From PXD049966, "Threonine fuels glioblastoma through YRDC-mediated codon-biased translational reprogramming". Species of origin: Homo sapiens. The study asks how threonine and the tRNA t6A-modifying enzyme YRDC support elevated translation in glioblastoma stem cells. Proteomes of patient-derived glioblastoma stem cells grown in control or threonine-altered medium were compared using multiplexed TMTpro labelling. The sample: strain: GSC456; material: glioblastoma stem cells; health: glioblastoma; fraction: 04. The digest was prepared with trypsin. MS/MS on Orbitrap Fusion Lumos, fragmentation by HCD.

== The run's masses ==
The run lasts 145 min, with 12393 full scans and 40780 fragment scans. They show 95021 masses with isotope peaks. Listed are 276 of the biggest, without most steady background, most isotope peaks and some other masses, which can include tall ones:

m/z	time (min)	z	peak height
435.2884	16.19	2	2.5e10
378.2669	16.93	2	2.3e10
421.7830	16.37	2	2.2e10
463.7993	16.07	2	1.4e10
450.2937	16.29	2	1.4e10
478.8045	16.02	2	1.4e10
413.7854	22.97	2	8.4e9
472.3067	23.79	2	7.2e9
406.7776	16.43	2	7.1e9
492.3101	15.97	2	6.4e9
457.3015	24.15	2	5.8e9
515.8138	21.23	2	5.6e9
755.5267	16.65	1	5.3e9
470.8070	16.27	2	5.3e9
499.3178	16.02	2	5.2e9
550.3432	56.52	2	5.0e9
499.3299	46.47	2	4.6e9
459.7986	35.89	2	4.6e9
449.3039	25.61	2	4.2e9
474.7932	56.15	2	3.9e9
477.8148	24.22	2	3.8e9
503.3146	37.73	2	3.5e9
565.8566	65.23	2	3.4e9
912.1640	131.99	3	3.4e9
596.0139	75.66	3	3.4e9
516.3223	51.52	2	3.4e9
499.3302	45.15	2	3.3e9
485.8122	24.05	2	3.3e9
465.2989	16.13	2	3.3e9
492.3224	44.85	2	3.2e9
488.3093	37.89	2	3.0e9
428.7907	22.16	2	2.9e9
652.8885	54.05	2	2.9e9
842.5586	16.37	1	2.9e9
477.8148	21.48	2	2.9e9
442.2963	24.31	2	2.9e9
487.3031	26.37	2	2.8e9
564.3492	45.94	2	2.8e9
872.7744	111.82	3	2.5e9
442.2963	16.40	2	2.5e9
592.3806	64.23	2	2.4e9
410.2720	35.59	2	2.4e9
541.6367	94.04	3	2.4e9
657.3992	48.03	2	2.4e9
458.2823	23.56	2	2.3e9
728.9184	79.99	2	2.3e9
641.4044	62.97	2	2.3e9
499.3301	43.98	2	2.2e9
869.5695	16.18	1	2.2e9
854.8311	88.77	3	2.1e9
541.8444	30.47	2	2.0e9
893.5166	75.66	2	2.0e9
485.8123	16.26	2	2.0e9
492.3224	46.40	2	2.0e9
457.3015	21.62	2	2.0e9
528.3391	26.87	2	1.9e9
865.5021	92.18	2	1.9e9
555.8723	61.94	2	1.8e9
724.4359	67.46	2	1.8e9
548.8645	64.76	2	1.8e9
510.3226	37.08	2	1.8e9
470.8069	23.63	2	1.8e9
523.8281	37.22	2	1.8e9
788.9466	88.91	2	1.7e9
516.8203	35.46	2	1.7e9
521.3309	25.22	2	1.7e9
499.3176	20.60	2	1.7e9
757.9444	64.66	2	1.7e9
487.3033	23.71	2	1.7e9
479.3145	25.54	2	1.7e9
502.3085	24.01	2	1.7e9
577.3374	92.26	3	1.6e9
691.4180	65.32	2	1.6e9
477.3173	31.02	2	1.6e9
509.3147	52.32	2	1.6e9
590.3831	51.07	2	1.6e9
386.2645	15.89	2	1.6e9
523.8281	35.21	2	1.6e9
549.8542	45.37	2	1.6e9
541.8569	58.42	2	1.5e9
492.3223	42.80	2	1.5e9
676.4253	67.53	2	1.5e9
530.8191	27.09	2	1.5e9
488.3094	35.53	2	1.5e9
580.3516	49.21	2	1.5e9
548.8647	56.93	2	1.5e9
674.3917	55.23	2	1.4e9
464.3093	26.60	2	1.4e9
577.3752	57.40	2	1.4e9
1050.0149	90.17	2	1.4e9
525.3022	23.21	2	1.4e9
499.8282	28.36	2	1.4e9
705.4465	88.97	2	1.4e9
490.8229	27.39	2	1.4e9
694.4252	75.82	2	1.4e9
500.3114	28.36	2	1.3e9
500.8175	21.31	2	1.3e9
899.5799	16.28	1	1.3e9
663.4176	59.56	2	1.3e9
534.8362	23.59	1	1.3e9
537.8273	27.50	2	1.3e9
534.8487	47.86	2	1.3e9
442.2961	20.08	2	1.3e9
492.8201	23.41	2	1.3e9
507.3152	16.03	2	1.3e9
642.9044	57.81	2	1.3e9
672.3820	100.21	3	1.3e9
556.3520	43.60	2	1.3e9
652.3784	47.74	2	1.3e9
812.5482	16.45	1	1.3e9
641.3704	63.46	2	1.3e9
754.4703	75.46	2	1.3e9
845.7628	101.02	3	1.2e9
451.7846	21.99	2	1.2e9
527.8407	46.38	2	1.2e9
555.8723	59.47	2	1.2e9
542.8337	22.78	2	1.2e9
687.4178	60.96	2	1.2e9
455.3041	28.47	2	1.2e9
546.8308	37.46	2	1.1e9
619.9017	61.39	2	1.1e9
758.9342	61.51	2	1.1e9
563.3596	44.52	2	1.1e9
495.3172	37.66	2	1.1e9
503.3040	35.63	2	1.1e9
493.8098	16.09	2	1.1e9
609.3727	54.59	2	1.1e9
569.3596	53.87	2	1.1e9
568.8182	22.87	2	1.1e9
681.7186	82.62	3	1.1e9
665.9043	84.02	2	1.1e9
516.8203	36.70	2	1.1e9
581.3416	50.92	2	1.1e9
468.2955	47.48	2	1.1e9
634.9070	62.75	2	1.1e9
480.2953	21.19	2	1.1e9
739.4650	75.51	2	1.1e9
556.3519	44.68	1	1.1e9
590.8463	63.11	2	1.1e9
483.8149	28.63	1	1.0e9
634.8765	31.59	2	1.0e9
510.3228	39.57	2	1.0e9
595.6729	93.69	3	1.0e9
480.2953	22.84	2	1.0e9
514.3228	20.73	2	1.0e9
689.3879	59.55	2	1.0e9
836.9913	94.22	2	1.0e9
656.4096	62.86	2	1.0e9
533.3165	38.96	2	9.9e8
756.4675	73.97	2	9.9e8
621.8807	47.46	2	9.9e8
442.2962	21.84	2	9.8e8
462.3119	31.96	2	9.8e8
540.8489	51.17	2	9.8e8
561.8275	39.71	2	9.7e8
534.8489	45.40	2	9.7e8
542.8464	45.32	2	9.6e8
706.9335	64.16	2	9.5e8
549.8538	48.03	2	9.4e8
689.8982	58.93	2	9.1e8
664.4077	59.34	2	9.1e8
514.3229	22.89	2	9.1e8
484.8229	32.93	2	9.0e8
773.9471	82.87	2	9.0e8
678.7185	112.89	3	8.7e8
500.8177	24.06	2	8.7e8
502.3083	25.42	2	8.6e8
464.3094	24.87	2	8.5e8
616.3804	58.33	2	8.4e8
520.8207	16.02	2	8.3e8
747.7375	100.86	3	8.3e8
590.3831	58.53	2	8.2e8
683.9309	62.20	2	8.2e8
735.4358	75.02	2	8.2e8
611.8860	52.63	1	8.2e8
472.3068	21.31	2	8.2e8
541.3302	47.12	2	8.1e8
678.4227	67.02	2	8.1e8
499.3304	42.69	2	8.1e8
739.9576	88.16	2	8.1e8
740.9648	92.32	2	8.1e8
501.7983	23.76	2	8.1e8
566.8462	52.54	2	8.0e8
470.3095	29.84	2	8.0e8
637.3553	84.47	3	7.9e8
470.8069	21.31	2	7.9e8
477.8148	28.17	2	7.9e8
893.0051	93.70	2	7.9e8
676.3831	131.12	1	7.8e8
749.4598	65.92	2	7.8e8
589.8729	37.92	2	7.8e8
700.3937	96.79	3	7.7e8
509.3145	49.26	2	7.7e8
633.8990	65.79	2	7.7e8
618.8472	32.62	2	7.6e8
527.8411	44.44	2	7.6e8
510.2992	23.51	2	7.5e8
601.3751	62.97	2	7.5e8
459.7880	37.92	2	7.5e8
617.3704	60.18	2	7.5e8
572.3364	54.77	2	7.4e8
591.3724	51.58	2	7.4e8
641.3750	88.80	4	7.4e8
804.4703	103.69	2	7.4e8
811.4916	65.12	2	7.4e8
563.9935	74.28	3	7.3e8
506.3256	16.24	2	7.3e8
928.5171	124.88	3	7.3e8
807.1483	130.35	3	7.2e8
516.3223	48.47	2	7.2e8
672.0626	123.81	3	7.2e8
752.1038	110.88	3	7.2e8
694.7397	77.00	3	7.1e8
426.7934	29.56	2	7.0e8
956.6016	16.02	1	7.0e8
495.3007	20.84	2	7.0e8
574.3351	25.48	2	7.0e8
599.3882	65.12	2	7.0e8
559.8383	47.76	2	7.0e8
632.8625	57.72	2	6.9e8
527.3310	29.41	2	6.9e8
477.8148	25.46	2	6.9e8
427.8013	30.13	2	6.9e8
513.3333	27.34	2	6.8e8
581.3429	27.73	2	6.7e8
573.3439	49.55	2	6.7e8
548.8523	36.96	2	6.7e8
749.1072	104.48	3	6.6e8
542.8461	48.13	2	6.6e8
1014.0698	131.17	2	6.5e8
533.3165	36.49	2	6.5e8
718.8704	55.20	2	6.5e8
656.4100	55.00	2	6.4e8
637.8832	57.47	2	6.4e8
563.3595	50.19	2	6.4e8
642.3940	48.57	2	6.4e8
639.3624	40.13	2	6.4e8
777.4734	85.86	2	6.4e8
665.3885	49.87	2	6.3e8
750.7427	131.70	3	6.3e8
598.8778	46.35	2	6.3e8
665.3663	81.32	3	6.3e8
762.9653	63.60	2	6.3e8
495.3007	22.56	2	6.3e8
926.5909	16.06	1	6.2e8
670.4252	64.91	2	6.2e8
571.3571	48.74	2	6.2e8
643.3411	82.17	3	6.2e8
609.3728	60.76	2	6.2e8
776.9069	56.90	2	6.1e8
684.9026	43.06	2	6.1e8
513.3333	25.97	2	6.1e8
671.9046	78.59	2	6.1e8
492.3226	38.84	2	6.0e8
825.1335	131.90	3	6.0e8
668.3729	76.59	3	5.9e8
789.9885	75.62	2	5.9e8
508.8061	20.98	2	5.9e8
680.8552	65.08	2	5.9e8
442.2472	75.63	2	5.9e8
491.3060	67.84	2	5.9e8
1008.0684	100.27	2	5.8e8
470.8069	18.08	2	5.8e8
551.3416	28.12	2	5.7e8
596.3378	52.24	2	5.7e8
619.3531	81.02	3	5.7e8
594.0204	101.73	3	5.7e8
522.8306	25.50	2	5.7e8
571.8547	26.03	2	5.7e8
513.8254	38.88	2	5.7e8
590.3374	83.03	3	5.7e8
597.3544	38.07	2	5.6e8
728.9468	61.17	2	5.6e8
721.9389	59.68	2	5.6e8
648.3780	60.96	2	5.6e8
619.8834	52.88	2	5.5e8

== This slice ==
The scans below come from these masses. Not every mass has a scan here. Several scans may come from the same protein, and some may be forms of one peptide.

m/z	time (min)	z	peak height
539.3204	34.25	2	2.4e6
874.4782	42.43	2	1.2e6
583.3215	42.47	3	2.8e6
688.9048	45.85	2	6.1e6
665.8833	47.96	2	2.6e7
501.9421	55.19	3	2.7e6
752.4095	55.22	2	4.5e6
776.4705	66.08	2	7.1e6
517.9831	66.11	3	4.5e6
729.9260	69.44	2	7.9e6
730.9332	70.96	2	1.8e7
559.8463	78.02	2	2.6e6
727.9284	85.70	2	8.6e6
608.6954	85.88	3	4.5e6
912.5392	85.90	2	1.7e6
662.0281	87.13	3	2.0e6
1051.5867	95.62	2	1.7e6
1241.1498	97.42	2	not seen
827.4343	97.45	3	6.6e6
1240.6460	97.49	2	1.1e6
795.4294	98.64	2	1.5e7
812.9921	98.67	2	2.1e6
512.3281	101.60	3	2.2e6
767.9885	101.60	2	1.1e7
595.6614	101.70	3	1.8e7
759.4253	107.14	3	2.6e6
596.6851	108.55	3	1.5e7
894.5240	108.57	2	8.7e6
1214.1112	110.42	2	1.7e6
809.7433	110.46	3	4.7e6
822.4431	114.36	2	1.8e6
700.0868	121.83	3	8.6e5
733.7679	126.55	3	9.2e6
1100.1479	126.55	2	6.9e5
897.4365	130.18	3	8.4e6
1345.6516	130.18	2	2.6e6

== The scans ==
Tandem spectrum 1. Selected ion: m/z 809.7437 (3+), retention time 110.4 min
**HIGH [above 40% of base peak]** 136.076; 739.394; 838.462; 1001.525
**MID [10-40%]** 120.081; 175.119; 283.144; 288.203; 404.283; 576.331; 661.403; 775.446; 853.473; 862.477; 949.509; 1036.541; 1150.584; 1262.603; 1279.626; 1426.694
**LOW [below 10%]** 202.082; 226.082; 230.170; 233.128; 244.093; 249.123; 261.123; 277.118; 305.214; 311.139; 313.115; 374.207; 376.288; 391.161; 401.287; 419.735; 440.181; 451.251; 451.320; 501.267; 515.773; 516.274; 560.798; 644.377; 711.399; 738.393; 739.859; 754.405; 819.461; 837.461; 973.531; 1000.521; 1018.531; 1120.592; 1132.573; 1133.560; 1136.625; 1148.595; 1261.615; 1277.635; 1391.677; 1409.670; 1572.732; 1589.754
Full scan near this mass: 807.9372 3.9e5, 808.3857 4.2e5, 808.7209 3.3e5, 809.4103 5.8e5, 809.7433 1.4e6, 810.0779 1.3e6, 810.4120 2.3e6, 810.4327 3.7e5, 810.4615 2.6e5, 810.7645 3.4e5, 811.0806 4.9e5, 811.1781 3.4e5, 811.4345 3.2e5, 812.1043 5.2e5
Peptide: (+304.21)-VGDYVYFENSSSNPYLIR
Conf.: 0.99
Lower-ranked matches: none
Protein: Metastasis-associated protein MTA1 (MTA1, Q13330) (or a close relative)
Assigned peaks: y1 = 175.119, y2 = 288.203, y3 = 401.287, y5 = 661.403, y6 = 775.446, y7 = 862.477, y8 = 949.509, y9 = 1036.541, y10 = 1150.584, y11 = 1279.626, y12 = 1426.694, y13 = 1589.754, b1 = 404.283, b3 = 576.331, b4 = 739.394, b5 = 838.462, b6 = 1001.525, b7 = 1148.595, b8 = 1277.635, b9 = 1391.677, y5-NH3 = 644.377, y9-H2O = 1018.531, y10-H2O = 1132.573, y10-NH3 = 1133.560, y11-H2O = 1261.615, y11-NH3 = 1262.603, y12-NH3 = 1409.670, y13-NH3 = 1572.732, a1 = 376.288, a4 = 711.399, a6 = 973.531, a7 = 1120.592, int NS = 202.082, int EN-H2O = 226.082, int PY-CO = 233.128, int EN = 244.093, int FE-CO = 249.123, int PY = 261.123, int FE = 277.118, int YF-CO = 283.144, int YF = 311.139, int PYL = 374.207, int FEN = 391.161, int YFE = 440.181, imm(F) = 120.081, imm(Y) = 136.076, intact tag = 305.214

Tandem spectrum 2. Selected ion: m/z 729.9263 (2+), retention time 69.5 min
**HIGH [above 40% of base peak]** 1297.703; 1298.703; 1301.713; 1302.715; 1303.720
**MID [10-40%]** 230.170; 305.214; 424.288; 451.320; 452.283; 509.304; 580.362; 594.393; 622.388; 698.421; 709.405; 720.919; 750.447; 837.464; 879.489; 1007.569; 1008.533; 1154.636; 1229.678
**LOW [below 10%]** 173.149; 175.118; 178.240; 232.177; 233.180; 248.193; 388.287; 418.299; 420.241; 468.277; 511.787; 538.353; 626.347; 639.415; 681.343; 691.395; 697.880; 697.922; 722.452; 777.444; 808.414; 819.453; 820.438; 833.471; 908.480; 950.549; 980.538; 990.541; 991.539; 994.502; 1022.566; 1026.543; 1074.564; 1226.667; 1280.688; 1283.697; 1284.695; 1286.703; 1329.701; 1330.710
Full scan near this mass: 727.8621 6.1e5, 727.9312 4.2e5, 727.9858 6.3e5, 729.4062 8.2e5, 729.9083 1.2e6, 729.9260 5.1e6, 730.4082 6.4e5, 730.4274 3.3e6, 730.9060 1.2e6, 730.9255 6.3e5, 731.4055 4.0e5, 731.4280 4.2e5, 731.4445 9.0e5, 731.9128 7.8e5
Peptide: (+304.21)-FGIQEEK(+304.21)
Conf.: 0.99
Lower-ranked matches: none
Protein: WASH complex subunit 4 (WASHC4, Q2M389)
Assigned peaks: y1 = 451.320, y2 = 580.362, y3 = 709.405, y4 = 837.464, y5 = 950.549, y6 = 1007.569, b1 = 452.283, b2 = 509.304, b3 = 622.388, b4 = 750.447, b5 = 879.489, b6 = 1008.533, y3-H2O = 691.395, y4-H2O = 819.453, y4-NH3 = 820.438, a1 = 424.288, a3 = 594.393, a4 = 722.452, a6 = 980.538, precursor-H2O^2+ = 720.919, intact tag = 305.214

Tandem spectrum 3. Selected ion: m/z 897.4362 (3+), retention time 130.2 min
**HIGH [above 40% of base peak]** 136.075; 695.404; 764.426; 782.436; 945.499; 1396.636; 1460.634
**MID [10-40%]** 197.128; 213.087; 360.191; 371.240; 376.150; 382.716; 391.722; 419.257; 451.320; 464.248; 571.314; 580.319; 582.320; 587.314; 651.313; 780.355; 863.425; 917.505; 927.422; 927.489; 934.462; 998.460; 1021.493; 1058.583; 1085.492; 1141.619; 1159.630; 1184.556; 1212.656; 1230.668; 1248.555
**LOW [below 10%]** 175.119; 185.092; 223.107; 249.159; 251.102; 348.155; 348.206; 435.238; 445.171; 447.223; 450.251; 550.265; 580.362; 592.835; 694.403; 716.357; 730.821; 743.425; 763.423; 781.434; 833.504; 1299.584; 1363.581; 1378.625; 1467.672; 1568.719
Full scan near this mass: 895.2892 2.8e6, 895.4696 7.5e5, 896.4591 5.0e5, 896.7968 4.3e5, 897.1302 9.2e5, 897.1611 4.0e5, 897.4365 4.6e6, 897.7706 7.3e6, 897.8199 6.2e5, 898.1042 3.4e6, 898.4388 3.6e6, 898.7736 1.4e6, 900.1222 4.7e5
Peptide: (+304.21)-NYLSYLTAPDYSAFETDIM(+15.99)R
Conf.: 0.99
Lower-ranked matches: none
Protein: Pre-mRNA-splicing factor SPF27 (BCAS2, O75934)
Assigned peaks: y1 = 175.119, y3 = 435.238, y4 = 550.265, y5 = 651.313, y6 = 780.355, y7 = 927.422, y8 = 998.460, y9 = 1085.492, y10 = 1248.555, y11 = 1363.581, y12 = 1460.634, y12^2+ = 730.821, b1 = 419.257, b2 = 582.320, b3 = 695.404, b4 = 782.436, b5 = 945.499, b6 = 1058.583, b7 = 1159.630, b8 = 1230.668, y3-CH4SO = 371.240, y5-CH4SO = 587.314, y6-CH4SO = 716.357, y7-CH4SO = 863.425, y8-CH4SO = 934.462, y9-CH4SO = 1021.493, y10-CH4SO = 1184.556, y11-CH4SO = 1299.584, y12-CH4SO = 1396.636, y13-CH4SO = 1467.672, y14-CH4SO = 1568.719, b4-H2O = 764.426, b5-H2O = 927.489, b7-H2O = 1141.619, b8-H2O = 1212.656, a5 = 917.505, int PD-CO = 185.092, int PD = 213.087, int SY-CO = 223.107, int SY = 251.102, int AFE = 348.155, int PDY = 376.150, imm(Y) = 136.075

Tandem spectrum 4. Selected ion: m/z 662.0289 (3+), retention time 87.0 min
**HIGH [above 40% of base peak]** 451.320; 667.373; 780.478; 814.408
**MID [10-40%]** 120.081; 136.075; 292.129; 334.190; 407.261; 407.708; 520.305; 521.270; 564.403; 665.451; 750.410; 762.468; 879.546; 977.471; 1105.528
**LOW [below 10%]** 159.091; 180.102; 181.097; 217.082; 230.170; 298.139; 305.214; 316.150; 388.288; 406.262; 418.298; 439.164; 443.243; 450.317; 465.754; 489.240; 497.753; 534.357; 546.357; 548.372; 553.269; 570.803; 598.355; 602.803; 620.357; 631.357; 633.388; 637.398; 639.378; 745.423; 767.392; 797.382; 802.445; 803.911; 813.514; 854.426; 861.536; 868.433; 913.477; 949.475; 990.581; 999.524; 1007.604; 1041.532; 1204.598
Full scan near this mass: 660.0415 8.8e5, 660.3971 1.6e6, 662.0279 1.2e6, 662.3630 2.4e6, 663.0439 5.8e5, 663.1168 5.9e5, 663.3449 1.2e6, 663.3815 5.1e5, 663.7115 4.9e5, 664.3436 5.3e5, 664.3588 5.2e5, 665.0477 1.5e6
Peptide: (+304.21)-TNFM(+15.99)YQVDTLK(+304.21)
Conf.: 0.99
Lower-ranked matches: none
Protein: Leucine-rich repeat flightless-interacting protein 1 (LRRFIP1, Q32MZ4)
Assigned peaks: y1 = 451.320, y2 = 564.403, y3 = 665.451, y4 = 780.478, y5 = 879.546, y6 = 1007.604, b1 = 406.262, b2 = 520.305, b3 = 667.373, b4 = 814.408, b5 = 977.471, b6 = 1105.528, b7 = 1204.598, y4-H2O = 762.468, y5-H2O = 861.536, y6-NH3 = 990.581, b4-CH4SO = 750.410, b4-NH3 = 797.382, b5-CH4SO = 913.477, b6-CH4SO = 1041.532, a3 = 639.378, a5 = 949.475, int DT = 217.082, int YQ = 292.129, int VDT-H2O = 298.139, int VDT = 316.150, int M(+15.99)YQ = 439.164, imm(F) = 120.081, imm(Y) = 136.075, intact tag = 305.214

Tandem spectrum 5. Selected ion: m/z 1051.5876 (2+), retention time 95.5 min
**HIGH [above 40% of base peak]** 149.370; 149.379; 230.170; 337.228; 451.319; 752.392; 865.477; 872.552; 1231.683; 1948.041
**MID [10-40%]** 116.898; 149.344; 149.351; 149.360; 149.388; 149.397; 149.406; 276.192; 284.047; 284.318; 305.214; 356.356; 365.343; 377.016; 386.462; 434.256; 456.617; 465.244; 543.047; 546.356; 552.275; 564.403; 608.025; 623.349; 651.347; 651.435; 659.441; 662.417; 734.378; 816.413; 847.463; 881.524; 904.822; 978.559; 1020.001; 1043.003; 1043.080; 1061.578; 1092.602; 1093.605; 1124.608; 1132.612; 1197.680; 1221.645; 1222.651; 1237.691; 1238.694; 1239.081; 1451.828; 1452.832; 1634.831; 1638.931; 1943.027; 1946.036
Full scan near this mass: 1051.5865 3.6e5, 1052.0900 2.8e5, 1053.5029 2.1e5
Peptide: (+304.21)-C(+57.02)SVTLLNETESLK(+304.21)
Conf.: 0.99
Lower-ranked matches: none
Protein: Metastasis-associated protein MTA1 (MTA1, Q13330)
Assigned peaks: y1 = 451.319, y2 = 564.403, y3 = 651.435, y5 = 881.524, y7 = 1124.608, y8 = 1237.691, y10 = 1451.828, b1 = 465.244, b2 = 552.275, b3 = 651.347, b4 = 752.392, b5 = 865.477, b6 = 978.559, b7 = 1092.602, b8 = 1221.645, b4-H2O = 734.378, b5-H2O = 847.463, b12-NH3 = 1634.831, a3 = 623.349, precursor-NH3^2+ = 1043.080, intact tag = 305.214, b7 13C = 1093.605, y10 13C = 1452.832

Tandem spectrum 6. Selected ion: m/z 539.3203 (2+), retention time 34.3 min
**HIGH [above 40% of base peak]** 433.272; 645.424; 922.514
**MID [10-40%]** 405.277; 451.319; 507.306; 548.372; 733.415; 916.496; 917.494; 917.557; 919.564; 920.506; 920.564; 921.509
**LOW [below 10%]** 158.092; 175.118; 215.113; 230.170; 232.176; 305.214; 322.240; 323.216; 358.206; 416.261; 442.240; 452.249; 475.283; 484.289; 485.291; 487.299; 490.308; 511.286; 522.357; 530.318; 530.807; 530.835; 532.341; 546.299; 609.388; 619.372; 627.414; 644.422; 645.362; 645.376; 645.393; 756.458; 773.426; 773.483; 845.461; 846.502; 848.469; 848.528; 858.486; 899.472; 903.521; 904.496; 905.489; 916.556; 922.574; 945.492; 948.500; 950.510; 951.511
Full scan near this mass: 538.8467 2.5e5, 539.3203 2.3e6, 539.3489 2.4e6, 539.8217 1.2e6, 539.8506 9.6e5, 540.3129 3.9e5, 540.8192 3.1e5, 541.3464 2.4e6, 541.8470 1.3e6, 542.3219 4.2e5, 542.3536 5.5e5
Peptide: (+304.21)-QVSNIGR
Conf.: 0.99
Lower-ranked matches: none
Protein: Probable ATP-dependent RNA helicase DDX41 (DDX41, Q9UJV9)
Assigned peaks: y1 = 175.118, y5 = 546.299, y6 = 645.362, b1 = 433.272, b2 = 532.341, b3 = 619.372, b4 = 733.415, b5 = 846.502, b6 = 903.521, y1-NH3 = 158.092, y2-NH3 = 215.113, y4-NH3 = 442.240, a1 = 405.277, precursor-H2O^2+ = 530.318, precursor-NH3^2+ = 530.807, intact tag = 305.214

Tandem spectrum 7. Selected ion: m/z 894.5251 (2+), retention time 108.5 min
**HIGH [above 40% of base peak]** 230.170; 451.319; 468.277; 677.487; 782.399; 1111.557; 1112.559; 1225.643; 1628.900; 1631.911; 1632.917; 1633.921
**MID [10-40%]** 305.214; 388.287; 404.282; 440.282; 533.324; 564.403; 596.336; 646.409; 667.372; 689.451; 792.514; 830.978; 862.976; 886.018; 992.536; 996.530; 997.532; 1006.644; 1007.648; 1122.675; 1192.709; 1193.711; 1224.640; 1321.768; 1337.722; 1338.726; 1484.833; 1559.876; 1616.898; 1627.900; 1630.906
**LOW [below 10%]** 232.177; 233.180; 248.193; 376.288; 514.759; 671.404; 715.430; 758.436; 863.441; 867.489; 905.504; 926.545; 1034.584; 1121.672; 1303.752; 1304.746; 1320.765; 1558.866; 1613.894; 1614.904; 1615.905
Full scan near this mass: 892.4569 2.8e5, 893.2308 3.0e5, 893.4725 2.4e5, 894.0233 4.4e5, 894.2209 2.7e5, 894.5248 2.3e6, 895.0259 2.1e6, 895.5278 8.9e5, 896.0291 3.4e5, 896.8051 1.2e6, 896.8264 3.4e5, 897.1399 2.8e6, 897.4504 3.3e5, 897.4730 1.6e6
Peptide: (+304.21)-YQADITDLLK(+304.21)
Conf.: 0.99
Lower-ranked matches: none
Protein: Metastasis-associated protein MTA1 (MTA1, Q13330)
Assigned peaks: y1 = 451.319, y2 = 564.403, y3 = 677.487, y4 = 792.514, y6 = 1006.644, y7 = 1121.672, y8 = 1192.709, y9 = 1320.765, b1 = 468.277, b2 = 596.336, b3 = 667.372, b4 = 782.399, b6 = 996.530, b7 = 1111.557, b8 = 1224.640, b9 = 1337.722, a1 = 440.282, intact tag = 305.214

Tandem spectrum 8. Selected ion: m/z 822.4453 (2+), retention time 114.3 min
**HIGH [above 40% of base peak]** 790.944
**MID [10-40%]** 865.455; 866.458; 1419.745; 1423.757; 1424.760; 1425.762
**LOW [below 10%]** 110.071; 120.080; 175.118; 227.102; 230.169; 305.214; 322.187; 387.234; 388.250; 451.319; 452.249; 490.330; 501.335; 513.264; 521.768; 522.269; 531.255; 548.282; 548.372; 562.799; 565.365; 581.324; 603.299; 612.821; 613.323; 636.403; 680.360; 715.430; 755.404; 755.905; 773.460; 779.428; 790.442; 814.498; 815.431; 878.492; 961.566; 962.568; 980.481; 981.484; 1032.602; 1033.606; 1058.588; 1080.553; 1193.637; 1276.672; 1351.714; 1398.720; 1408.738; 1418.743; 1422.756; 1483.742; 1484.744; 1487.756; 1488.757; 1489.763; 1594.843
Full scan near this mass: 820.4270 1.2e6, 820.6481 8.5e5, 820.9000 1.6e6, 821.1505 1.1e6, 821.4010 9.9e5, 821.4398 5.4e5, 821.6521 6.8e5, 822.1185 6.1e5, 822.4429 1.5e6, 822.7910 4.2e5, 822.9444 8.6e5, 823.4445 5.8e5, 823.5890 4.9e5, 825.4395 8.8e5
Peptide: (+304.21)-M(+15.99)LVDVFAPEFR
Conf.: 0.90
Lower-ranked matches: none
Protein: WASH complex subunit 4 (WASHC4, Q2M389)
Assigned peaks: y1 = 175.118, y2 = 322.187, y4 = 548.282, y7 = 865.455, y8 = 980.481, b1 = 452.249, b4 = 779.428, b5 = 878.492, y4-NH3 = 531.255, b2-CH4SO = 501.335, b4-CH4SO = 715.430, b5-CH4SO = 814.498, b6-CH4SO = 961.566, b7-CH4SO = 1032.602, a3 = 636.403, precursor-CH4SO^2+ = 790.442, imm(F) = 120.080, intact tag = 305.214, b6-CH4SO 13C = 962.568, y8 13C = 981.484

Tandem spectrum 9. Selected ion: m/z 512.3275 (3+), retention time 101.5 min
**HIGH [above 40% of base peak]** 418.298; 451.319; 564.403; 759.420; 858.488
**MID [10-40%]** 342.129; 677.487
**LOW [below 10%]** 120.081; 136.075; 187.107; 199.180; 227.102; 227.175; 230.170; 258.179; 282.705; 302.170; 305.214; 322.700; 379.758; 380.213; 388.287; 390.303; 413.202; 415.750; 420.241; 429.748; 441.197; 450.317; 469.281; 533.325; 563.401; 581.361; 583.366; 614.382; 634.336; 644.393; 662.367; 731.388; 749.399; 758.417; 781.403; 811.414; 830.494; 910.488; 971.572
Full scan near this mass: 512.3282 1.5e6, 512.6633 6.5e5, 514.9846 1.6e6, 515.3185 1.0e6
Peptide: (+304.21)-LPEDVLLK(+304.21)
Conf.: 0.99
Lower-ranked matches: none
Protein: Geranylgeranyl transferase type-2 subunit alpha (RABGGTA, Q92696)
Assigned peaks: y1 = 451.319, y2 = 564.403, y2^2+ = 282.705, y3 = 677.487, b1 = 418.298, b3 = 644.393, b4 = 759.420, b5 = 858.488, b6 = 971.572, a1 = 390.303, a5 = 830.494, int LL-CO = 199.180, int PE = 227.102, int LL = 227.175, int PED = 342.129, int PEDV = 441.197, intact tag = 305.214

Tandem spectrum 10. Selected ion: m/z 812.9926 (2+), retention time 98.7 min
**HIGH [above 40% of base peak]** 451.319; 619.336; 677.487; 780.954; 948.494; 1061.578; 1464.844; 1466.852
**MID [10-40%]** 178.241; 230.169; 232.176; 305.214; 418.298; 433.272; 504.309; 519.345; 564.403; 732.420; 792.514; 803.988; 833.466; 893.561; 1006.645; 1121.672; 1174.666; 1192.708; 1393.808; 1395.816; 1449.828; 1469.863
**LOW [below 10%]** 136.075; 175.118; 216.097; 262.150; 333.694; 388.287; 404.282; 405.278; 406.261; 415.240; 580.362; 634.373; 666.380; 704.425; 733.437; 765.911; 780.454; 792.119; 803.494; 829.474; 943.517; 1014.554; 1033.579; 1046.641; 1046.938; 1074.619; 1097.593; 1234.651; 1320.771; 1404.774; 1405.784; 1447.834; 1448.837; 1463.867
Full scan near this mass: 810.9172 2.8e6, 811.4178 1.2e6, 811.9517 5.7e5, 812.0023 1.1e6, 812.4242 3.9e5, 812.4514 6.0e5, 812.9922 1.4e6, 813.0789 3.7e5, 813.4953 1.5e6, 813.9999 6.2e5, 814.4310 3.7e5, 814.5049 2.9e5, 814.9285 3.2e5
Against scan 7, the neutral mass is about 163.06 Da lighter. Recurring here: scan 7's y1, y2, y3, y4, y6, y7 and y8. Moved by the same mass: that scan's b2 to 433.272 (b1 here), b3 to 504.309 (b2 here), b4 to 619.336 (b3 here), b6 to 833.466 (b5 here), b7 to 948.494 (b6 here).
Peptide: (+304.21)-QADITDLLK(+304.21)
Conf.: 0.99
Lower-ranked matches: none
Protein: Metastasis-associated protein MTA1 (MTA1, Q13330)
Assigned peaks: y1 = 451.319, y2 = 564.403, y3 = 677.487, y4 = 792.514, y5 = 893.561, y6 = 1006.645, y7 = 1121.672, y8 = 1192.708, b1 = 433.272, b2 = 504.309, b3 = 619.336, b4 = 732.420, b5 = 833.466, b6 = 948.494, b7 = 1061.578, b8 = 1174.666, a1 = 405.278, a4 = 704.425, a7 = 1033.579, precursor-H2O^2+ = 803.988, intact tag = 305.214

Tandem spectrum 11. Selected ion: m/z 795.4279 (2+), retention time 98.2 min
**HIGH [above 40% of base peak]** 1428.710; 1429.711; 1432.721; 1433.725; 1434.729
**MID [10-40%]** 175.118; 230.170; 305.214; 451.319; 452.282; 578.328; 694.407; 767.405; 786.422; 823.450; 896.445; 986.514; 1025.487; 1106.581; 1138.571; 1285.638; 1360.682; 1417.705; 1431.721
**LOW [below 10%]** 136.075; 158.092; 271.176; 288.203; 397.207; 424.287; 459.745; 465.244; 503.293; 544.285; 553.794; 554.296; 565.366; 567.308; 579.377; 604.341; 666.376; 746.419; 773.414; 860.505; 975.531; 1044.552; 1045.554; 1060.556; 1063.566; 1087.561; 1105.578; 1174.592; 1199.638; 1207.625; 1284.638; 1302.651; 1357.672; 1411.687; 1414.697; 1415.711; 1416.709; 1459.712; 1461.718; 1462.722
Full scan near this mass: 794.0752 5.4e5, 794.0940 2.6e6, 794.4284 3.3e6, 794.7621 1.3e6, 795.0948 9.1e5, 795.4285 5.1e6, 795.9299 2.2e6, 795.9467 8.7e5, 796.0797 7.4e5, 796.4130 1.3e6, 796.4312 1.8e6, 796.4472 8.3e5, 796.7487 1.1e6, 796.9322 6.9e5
Peptide: (+304.21)-FLEEYTSQLR
Conf.: 0.99
Lower-ranked matches: none
Protein: WASH complex subunit 4 (WASHC4, Q2M389)
Assigned peaks: y1 = 175.118, y2 = 288.203, y4 = 503.293, y5 = 604.341, y6 = 767.405, y7 = 896.445, y8 = 1025.487, y9 = 1138.571, b1 = 452.282, b2 = 565.366, b3 = 694.407, b4 = 823.450, b5 = 986.514, b6 = 1087.561, b7 = 1174.592, b8 = 1302.651, y1-NH3 = 158.092, y2-NH3 = 271.176, b8-H2O = 1284.638, a1 = 424.287, precursor-H2O^2+ = 786.422, imm(Y) = 136.075, intact tag = 305.214

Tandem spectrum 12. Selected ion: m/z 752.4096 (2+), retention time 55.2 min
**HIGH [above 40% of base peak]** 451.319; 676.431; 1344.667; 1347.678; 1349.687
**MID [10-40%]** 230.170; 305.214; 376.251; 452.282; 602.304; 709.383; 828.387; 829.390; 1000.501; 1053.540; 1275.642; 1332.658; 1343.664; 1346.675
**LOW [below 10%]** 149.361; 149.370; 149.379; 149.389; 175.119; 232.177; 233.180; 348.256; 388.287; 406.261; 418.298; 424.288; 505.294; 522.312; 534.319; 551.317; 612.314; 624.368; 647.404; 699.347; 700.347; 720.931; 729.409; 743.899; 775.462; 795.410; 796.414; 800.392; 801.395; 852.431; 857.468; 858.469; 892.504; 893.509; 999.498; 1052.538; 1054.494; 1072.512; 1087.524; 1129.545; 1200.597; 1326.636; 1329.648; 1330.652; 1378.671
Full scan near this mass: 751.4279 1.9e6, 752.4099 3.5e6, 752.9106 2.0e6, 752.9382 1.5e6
Peptide: (+304.21)-FC(+57.02)SEPQK(+304.21)
Conf.: 0.98
Lower-ranked matches: none
Protein: DNA-directed RNA polymerase, mitochondrial (POLRMT, O00411)
Assigned peaks: y1 = 451.319, y3 = 676.431, y5 = 892.504, y6 = 1052.538, b1 = 452.282, b2 = 612.314, b3 = 699.347, b4 = 828.387, a1 = 424.288, a4 = 800.392, precursor-NH3^2+ = 743.899, intact tag = 305.214
Probable co-eluting peptide: (+304.21)-AEFGPPGPGAGSR [z=2] - y1 = 175.119, b2 = 505.294, b4 = 709.383, y9 = 795.410, y10 = 852.431, y11 = 999.498

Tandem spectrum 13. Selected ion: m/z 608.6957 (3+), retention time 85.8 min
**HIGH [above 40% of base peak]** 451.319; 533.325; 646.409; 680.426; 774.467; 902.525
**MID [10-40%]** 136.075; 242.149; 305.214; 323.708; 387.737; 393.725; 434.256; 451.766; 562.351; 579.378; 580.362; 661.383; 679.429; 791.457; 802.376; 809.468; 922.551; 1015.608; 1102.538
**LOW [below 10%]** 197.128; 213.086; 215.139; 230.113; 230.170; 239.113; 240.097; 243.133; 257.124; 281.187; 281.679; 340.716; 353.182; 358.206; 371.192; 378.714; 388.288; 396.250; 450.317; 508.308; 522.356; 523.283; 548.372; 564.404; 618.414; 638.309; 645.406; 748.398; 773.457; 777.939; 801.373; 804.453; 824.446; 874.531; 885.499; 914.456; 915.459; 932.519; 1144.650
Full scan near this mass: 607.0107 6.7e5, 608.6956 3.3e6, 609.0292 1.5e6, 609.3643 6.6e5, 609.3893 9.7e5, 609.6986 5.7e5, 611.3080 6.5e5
Peptide: (+304.21)-EVLQQLETQK(+304.21)
Conf.: 0.99
Lower-ranked matches: none
Protein: Geranylgeranyl transferase type-2 subunit alpha (RABGGTA, Q92696)
Assigned peaks: y1 = 451.319, y2 = 579.378, y3 = 680.426, y3^2+ = 340.716, y4 = 809.468, y5 = 922.551, b1 = 434.256, b2 = 533.325, b3 = 646.409, b4 = 774.467, b5 = 902.525, b6 = 1015.608, b7 = 1144.650, y2-NH3 = 562.351, y2-NH3^2+ = 281.679, y4-H2O = 791.457, b5-NH3 = 885.499, a3 = 618.414, a5 = 874.531, int LE-CO = 215.139, int TQ = 230.113, int LQ = 242.149, int LE = 243.133, int QQ = 257.124, int QLE-H2O = 353.182, int QLE = 371.192, intact tag = 305.214

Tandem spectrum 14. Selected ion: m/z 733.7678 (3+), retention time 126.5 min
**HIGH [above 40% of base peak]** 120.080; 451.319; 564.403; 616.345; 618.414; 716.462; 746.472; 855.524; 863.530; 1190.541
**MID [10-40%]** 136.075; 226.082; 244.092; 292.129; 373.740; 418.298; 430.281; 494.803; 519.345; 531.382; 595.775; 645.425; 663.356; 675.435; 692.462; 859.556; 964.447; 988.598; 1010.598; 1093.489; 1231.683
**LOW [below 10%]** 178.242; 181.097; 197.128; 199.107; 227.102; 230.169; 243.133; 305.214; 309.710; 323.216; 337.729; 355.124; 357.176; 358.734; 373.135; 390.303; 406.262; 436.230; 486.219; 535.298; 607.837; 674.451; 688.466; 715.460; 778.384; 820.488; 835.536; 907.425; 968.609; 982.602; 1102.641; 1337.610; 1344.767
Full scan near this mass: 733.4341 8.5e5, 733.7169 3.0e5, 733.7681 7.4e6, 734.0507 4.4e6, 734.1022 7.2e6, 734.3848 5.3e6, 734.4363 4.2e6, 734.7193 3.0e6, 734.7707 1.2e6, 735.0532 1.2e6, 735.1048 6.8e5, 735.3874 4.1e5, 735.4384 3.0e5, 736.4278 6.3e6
Peptide: (+304.21)-TIVQLENEIYQIK(+304.21)
Conf.: 0.99
Lower-ranked matches: none
Protein: Pre-mRNA-splicing factor SPF27 (BCAS2, O75934)
Assigned peaks: y1 = 451.319, y2 = 564.403, y3 = 692.462, y4 = 855.524, y5 = 968.609, b1 = 406.262, b2 = 519.345, b3 = 618.414, b4 = 746.472, b5 = 859.556, b6 = 988.598, b7 = 1102.641, b8 = 1231.683, b9 = 1344.767, y3-H2O = 674.451, y3-NH3 = 675.435, int EN-H2O = 226.082, int LE = 243.133, int EN = 244.092, int YQ = 292.129, int ENE-H2O = 355.124, int LEN = 357.176, int ENE = 373.135, int LENE = 486.219, imm(Y) = 136.075, intact tag = 305.214
Probable co-eluting peptide: (+304.21)-IINAFFPEGEDQVNFR [z=3] - y3 = 436.230, b2 = 531.382, y4 = 535.298, b3 = 645.425, y5 = 663.356, b4 = 716.462, y6 = 778.384, b5 = 863.530, y7 = 907.425, y8 = 964.447, b6 = 1010.598, y9 = 1093.489, y10 = 1190.541, y11 = 1337.610

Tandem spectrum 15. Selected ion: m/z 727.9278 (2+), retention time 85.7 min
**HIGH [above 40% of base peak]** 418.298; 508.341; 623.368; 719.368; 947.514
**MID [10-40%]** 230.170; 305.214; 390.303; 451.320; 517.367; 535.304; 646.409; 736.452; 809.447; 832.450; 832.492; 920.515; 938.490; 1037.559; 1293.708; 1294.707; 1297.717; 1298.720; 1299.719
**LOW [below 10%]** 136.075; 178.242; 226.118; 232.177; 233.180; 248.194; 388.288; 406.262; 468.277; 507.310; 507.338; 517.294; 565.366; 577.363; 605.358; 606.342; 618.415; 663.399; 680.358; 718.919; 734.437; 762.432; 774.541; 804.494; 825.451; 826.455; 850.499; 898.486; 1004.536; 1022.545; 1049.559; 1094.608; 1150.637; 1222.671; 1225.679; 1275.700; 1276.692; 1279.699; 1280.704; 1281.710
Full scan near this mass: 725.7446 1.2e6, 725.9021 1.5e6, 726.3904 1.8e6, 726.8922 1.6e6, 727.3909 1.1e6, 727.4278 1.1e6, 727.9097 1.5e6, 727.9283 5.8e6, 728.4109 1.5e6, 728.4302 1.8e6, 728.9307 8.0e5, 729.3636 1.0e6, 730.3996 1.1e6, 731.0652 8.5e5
Peptide: unknown

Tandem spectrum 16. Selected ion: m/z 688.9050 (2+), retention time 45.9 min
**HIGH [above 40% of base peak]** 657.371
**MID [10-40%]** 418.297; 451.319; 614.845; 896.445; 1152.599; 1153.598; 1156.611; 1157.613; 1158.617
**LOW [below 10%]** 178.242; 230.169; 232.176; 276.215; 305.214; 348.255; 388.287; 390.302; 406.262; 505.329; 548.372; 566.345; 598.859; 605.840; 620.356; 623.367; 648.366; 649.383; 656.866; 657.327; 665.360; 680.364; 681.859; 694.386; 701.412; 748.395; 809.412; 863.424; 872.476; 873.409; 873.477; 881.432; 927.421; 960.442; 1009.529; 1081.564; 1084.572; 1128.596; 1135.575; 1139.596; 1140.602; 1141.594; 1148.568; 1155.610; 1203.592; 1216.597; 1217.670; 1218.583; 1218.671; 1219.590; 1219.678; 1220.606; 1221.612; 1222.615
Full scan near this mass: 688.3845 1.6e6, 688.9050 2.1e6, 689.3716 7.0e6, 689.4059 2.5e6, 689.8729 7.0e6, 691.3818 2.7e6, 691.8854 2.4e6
Peptide: unknown

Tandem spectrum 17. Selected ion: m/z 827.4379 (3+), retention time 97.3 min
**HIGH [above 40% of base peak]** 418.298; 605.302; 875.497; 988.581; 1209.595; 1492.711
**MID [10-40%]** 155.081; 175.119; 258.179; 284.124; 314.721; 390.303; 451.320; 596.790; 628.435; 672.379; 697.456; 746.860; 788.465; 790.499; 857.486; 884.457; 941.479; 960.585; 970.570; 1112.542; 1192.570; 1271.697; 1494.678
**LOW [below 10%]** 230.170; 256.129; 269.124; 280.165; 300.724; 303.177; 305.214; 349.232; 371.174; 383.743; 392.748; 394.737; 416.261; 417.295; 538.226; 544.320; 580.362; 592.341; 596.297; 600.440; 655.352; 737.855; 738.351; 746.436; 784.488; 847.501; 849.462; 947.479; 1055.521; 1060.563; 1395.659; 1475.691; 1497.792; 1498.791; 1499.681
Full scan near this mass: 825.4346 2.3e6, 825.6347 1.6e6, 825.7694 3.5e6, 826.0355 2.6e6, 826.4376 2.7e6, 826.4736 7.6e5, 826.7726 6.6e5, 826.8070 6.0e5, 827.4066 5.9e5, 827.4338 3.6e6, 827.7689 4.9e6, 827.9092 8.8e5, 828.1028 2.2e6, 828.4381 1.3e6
Peptide: (+304.21)-LPLC(+57.02)SLPGEPGNGPDQQLQR
Conf.: 0.99
Lower-ranked matches: none
Protein: Ataxin-7-like protein 3B (ATXN7L3B, Q96GX2)
Assigned peaks: y1 = 175.119, y2 = 303.177, y3 = 416.261, y4 = 544.320, y5 = 672.379, y7 = 884.457, y8 = 941.479, y9 = 1055.521, y10 = 1112.542, y11 = 1209.595, y11^2+ = 605.302, y13 = 1395.659, y14 = 1492.711, y14^2+ = 746.860, b1 = 418.298, b3 = 628.435, b4 = 788.465, b5 = 875.497, b6 = 988.581, b9 = 1271.697, y5-NH3 = 655.352, y11-NH3 = 1192.570, y11-H2O^2+ = 596.297, y11-NH3^2+ = 596.790, y14-NH3 = 1475.691, y14-H2O^2+ = 737.855, y14-NH3^2+ = 738.351, b5-H2O = 857.486, b6-H2O = 970.570, a1 = 390.303, a3 = 600.440, a5 = 847.501, a6 = 960.585, int PG = 155.081, int PGN = 269.124, int PGE = 284.124, int PLC(+57.02) = 371.174, int PGNGPD = 538.226, intact tag = 305.214

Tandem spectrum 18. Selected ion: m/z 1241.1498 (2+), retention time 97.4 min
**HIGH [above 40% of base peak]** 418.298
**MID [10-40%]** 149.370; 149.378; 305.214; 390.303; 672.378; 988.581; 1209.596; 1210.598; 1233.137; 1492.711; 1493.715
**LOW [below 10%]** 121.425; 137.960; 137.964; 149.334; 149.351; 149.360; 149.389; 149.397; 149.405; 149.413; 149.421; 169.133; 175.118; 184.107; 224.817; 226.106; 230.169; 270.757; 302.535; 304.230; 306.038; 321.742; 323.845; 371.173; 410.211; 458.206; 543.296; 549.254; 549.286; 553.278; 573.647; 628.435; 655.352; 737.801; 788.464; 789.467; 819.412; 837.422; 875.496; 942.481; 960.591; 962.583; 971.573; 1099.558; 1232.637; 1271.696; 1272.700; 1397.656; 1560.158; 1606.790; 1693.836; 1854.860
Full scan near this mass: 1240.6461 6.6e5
Peptide: (+304.21)-LPLC(+57.02)SLPGEPGNGPDQQLQR at M+1
Conf.: 0.90
Lower-ranked matches: none
Protein: Ataxin-7-like protein 3B (ATXN7L3B, Q96GX2)
Assigned peaks: y1 = 175.118, y5 = 672.378, y11 = 1209.596, y14 = 1492.711, b1 = 418.298, b3 = 628.435, b4 = 788.464, b5 = 875.496, b6 = 988.581, b9 = 1271.696, y5-NH3 = 655.352, a1 = 390.303, a6 = 960.591, int PLC(+57.02) = 371.173, int PLC(+57.02)S = 458.206, intact tag = 305.214, b4 13C = 789.467, y11 13C = 1210.598, b9 13C = 1272.700, y14 13C = 1493.715

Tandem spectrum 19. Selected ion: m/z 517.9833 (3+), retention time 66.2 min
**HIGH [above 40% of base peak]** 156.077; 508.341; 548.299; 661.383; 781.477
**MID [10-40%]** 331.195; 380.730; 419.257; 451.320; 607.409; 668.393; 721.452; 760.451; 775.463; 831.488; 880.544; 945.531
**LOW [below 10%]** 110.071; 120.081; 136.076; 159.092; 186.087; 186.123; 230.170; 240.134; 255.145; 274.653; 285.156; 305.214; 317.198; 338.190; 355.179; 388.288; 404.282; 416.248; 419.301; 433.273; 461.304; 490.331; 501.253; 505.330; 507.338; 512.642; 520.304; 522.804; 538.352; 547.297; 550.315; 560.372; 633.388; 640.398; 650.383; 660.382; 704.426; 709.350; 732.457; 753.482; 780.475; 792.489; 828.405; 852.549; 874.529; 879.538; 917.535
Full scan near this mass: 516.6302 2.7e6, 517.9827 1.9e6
Peptide: (+304.21)-NEIVANVGK(+304.21)
Conf.: 0.99
Lower-ranked matches: none
Protein: Leucine-rich repeat flightless-interacting protein 1 (LRRFIP1, Q32MZ4)
Assigned peaks: y1 = 451.320, y2 = 508.341, y3 = 607.409, y4 = 721.452, y5 = 792.489, b1 = 419.257, b2 = 548.299, b3 = 661.383, b4 = 760.451, b5 = 831.488, b6 = 945.531, y2-H2O = 490.331, y4-NH3 = 704.426, y5-NH3 = 775.463, y6-NH3 = 874.529, a2 = 520.304, a3 = 633.388, a4 = 732.457, a6 = 917.535, int AN = 186.087, int VAN = 285.156, intact tag = 305.214

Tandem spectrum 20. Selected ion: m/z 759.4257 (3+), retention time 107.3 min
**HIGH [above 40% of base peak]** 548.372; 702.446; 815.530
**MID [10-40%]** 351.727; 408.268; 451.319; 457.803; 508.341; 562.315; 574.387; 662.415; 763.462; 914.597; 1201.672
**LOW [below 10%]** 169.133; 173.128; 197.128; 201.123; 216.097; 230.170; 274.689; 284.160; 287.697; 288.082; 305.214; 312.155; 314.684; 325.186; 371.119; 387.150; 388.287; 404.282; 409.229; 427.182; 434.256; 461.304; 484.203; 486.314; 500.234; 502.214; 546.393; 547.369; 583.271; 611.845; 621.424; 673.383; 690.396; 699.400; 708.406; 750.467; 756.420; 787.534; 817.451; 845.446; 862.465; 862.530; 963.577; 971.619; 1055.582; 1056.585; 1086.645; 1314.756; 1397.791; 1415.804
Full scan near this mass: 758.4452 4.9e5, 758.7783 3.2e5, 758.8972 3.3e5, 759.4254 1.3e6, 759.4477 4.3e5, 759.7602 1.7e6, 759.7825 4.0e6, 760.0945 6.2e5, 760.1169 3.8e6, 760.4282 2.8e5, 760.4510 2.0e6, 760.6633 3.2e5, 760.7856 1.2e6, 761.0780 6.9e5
Peptide: (+304.21)-EQPWPLPVQM(+15.99)ELGK(+304.21)
Conf.: 0.90
Lower-ranked matches: none
Protein: DNA-directed RNA polymerase, mitochondrial (POLRMT, O00411)
Assigned peaks: y1 = 451.319, y2 = 508.341, y3 = 621.424, y4 = 750.467, b1 = 434.256, b2 = 562.315, b4 = 845.446, b6 = 1055.582, a4 = 817.451, intact tag = 305.214, b6 13C = 1056.585

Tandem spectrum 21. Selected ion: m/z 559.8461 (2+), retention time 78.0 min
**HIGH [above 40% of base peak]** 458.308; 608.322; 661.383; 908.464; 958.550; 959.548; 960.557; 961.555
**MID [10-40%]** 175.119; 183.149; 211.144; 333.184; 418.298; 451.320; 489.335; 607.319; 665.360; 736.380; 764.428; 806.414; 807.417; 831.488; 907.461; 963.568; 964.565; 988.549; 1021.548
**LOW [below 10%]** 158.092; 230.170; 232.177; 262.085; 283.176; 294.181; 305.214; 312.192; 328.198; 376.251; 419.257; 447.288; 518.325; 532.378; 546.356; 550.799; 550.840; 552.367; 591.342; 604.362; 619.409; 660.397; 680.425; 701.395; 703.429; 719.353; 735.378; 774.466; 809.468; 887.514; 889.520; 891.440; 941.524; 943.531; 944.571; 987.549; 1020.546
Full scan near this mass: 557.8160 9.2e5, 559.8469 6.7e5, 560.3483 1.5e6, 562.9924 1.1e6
Peptide: (+304.21)-IQDLVAR
Conf.: 0.80
Lower-ranked matches: none
Protein: Pleckstrin homology domain-containing family O member 1 (PLEKHO1, Q53GL0), if the peptide is right
Assigned peaks: y1 = 175.119, y4 = 458.308, y6 = 701.395, b1 = 418.298, b2 = 546.356, b3 = 661.383, b4 = 774.466, b6 = 944.571, y1-NH3 = 158.092, y3-NH3 = 328.198, precursor-H2O^2+ = 550.840, intact tag = 305.214

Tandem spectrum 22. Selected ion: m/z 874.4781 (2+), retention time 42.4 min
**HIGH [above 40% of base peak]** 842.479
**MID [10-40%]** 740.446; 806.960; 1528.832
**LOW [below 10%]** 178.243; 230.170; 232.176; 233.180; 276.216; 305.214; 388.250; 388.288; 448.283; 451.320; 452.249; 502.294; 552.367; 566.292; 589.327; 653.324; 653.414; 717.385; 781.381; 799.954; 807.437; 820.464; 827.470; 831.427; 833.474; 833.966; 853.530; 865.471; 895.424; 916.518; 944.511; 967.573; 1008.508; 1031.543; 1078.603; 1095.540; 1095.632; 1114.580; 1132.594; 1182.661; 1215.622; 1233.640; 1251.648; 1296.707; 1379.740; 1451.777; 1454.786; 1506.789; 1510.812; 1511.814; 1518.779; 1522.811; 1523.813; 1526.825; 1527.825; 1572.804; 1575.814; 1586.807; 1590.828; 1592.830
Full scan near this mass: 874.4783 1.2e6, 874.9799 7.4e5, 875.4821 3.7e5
Peptide: (+304.21)-M(+15.99)NSQNLSTTK(+304.21)
Conf.: 0.99
Lower-ranked matches: none
Protein: WD repeat-containing protein 89 (WDR89, Q96FK6)
Assigned peaks: y1 = 451.320, y2 = 552.367, y3 = 653.414, y4 = 740.446, y5 = 853.530, y6 = 967.573, y7 = 1095.632, y8 = 1182.661, y9 = 1296.707, b1 = 452.249, b2 = 566.292, b3 = 653.324, b4 = 781.381, b5 = 895.424, b6 = 1008.508, b7 = 1095.540, y7-NH3 = 1078.603, b2-CH4SO = 502.294, b3-CH4SO = 589.327, b4-CH4SO = 717.385, b5-CH4SO = 831.427, b6-CH4SO = 944.511, b7-CH4SO = 1031.543, b8-CH4SO = 1132.594, b9-CH4SO = 1233.640, precursor-CH4SO^2+ = 842.479, precursor-H2O^2+ = 865.471, intact tag = 305.214

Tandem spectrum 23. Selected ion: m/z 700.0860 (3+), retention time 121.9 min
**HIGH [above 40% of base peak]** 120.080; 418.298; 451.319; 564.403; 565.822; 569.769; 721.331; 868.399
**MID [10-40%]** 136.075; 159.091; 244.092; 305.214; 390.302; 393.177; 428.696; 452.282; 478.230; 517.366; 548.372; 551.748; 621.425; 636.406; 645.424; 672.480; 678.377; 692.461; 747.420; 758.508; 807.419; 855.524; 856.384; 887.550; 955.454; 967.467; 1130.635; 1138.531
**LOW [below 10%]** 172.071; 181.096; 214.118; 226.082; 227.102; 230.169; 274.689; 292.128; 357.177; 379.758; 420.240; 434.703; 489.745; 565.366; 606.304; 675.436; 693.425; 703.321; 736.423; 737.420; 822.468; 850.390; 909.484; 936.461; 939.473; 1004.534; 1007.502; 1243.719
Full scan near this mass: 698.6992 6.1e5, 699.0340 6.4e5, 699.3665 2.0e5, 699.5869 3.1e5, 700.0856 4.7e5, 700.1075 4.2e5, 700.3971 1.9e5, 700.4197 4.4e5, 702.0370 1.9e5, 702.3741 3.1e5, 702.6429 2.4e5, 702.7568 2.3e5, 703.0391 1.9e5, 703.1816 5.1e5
Compared with scan 14, the neutral mass is about 101.05 Da lighter. Shared peaks include scan 14's y1, y2, y3 and y4. Shifted by that mass: that scan's b2 to 418.298 (b1 here), b3 to 517.366 (b2 here), b4 to 645.424 (b3 here), b5 to 758.508 (b4 here), b6 to 887.550 (b5 here).
Peptide: (+304.21)-IVQLENEIYQIK(+304.21)
Conf.: 0.99
Lower-ranked matches: none
Protein: Pre-mRNA-splicing factor SPF27 (BCAS2, O75934)
Assigned peaks: y1 = 451.319, y2 = 564.403, y3 = 692.461, y4 = 855.524, b1 = 418.298, b2 = 517.366, b3 = 645.424, b4 = 758.508, b5 = 887.550, b7 = 1130.635, b8 = 1243.719, y3-NH3 = 675.436, a1 = 390.302, int LEN = 357.177, imm(Y) = 136.075, intact tag = 305.214

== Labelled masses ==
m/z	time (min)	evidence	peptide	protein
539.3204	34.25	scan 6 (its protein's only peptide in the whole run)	(+304.21)-QVSNIGR	DDX41 (rests on one peptide)
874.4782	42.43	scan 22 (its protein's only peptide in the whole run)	(+304.21)-M(+15.99)NSQNLSTTK(+304.21)	WDR89 (rests on one peptide)
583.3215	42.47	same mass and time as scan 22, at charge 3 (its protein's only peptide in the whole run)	(+304.21)-M(+15.99)NSQNLSTTK(+304.21)	WDR89 (rests on one peptide)
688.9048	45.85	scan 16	no label	-
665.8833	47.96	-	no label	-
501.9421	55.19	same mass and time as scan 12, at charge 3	(+304.21)-FC(+57.02)SEPQK(+304.21)	POLRMT
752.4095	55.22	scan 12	(+304.21)-FC(+57.02)SEPQK(+304.21)	POLRMT
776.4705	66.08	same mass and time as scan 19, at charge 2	(+304.21)-NEIVANVGK(+304.21)	LRRFIP1
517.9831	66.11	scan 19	(+304.21)-NEIVANVGK(+304.21)	LRRFIP1
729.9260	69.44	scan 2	(+304.21)-FGIQEEK(+304.21)	WASHC4
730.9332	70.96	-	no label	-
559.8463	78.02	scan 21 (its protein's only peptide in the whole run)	(+304.21)-IQDLVAR (uncertain)	PLEKHO1, if the peptide is right (rests on one peptide)
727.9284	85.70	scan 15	no label	-
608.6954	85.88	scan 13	(+304.21)-EVLQQLETQK(+304.21)	RABGGTA
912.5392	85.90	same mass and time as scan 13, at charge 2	(+304.21)-EVLQQLETQK(+304.21)	RABGGTA
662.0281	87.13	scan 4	(+304.21)-TNFM(+15.99)YQVDTLK(+304.21)	LRRFIP1
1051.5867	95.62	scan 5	(+304.21)-C(+57.02)SVTLLNETESLK(+304.21)	MTA1
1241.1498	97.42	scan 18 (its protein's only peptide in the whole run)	(+304.21)-LPLC(+57.02)SLPGEPGNGPDQQLQR at M+1	ATXN7L3B (rests on one peptide)
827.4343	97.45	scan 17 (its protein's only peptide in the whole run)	(+304.21)-LPLC(+57.02)SLPGEPGNGPDQQLQR	ATXN7L3B (rests on one peptide)
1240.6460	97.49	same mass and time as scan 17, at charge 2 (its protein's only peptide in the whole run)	(+304.21)-LPLC(+57.02)SLPGEPGNGPDQQLQR	ATXN7L3B (rests on one peptide)
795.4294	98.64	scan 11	(+304.21)-FLEEYTSQLR	WASHC4
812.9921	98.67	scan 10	(+304.21)-QADITDLLK(+304.21)	MTA1
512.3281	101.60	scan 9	(+304.21)-LPEDVLLK(+304.21)	RABGGTA
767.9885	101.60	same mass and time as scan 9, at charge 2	(+304.21)-LPEDVLLK(+304.21)	RABGGTA
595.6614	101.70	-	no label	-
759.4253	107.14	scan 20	(+304.21)-EQPWPLPVQM(+15.99)ELGK(+304.21)	POLRMT
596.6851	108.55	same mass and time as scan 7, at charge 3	(+304.21)-YQADITDLLK(+304.21)	MTA1
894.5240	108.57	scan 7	(+304.21)-YQADITDLLK(+304.21)	MTA1
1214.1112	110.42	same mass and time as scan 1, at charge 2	(+304.21)-VGDYVYFENSSSNPYLIR	MTA1 (or a close relative)
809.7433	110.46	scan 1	(+304.21)-VGDYVYFENSSSNPYLIR	MTA1 (or a close relative)
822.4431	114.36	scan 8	(+304.21)-M(+15.99)LVDVFAPEFR	WASHC4
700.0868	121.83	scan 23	(+304.21)-IVQLENEIYQIK(+304.21)	BCAS2
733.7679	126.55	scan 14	(+304.21)-TIVQLENEIYQIK(+304.21)	BCAS2
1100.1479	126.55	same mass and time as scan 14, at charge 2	(+304.21)-TIVQLENEIYQIK(+304.21)	BCAS2
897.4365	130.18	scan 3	(+304.21)-NYLSYLTAPDYSAFETDIM(+15.99)R	BCAS2
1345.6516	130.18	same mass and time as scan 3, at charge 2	(+304.21)-NYLSYLTAPDYSAFETDIM(+15.99)R	BCAS2

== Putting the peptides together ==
- Scans 1, 5, 7 and 10: 4 peptides of Metastasis-associated protein MTA1 (MTA1, Q13330). These scans cover residues 8-25, 126-138 and 173-182 of its 715 residues. 1 of the peptides could also come from a close relative.
- Scans 2, 8 and 11: 3 peptides of WASH complex subunit 4 (WASHC4, Q2M389). These scans cover residues 34-43, 234-240 and 993-1003 of its 1173 residues.
- Scans 3, 14 and 23: 3 peptides of Pre-mRNA-splicing factor SPF27 (BCAS2, O75934). These scans cover residues 48-67 and 198-210 of its 225 residues.
- Scans 4 and 19: 2 peptides of Leucine-rich repeat flightless-interacting protein 1 (LRRFIP1, Q32MZ4). These scans cover residues 186-196 and 306-314 of its 808 residues.
- Scans 9 and 13: 2 peptides of Geranylgeranyl transferase type-2 subunit alpha (RABGGTA, Q92696). These scans cover residues 71-80 and 203-210 of its 567 residues.
- Scans 12 and 20: 2 peptides of DNA-directed RNA polymerase, mitochondrial (POLRMT, O00411). These scans cover residues 564-577 and 1191-1197 of its 1230 residues.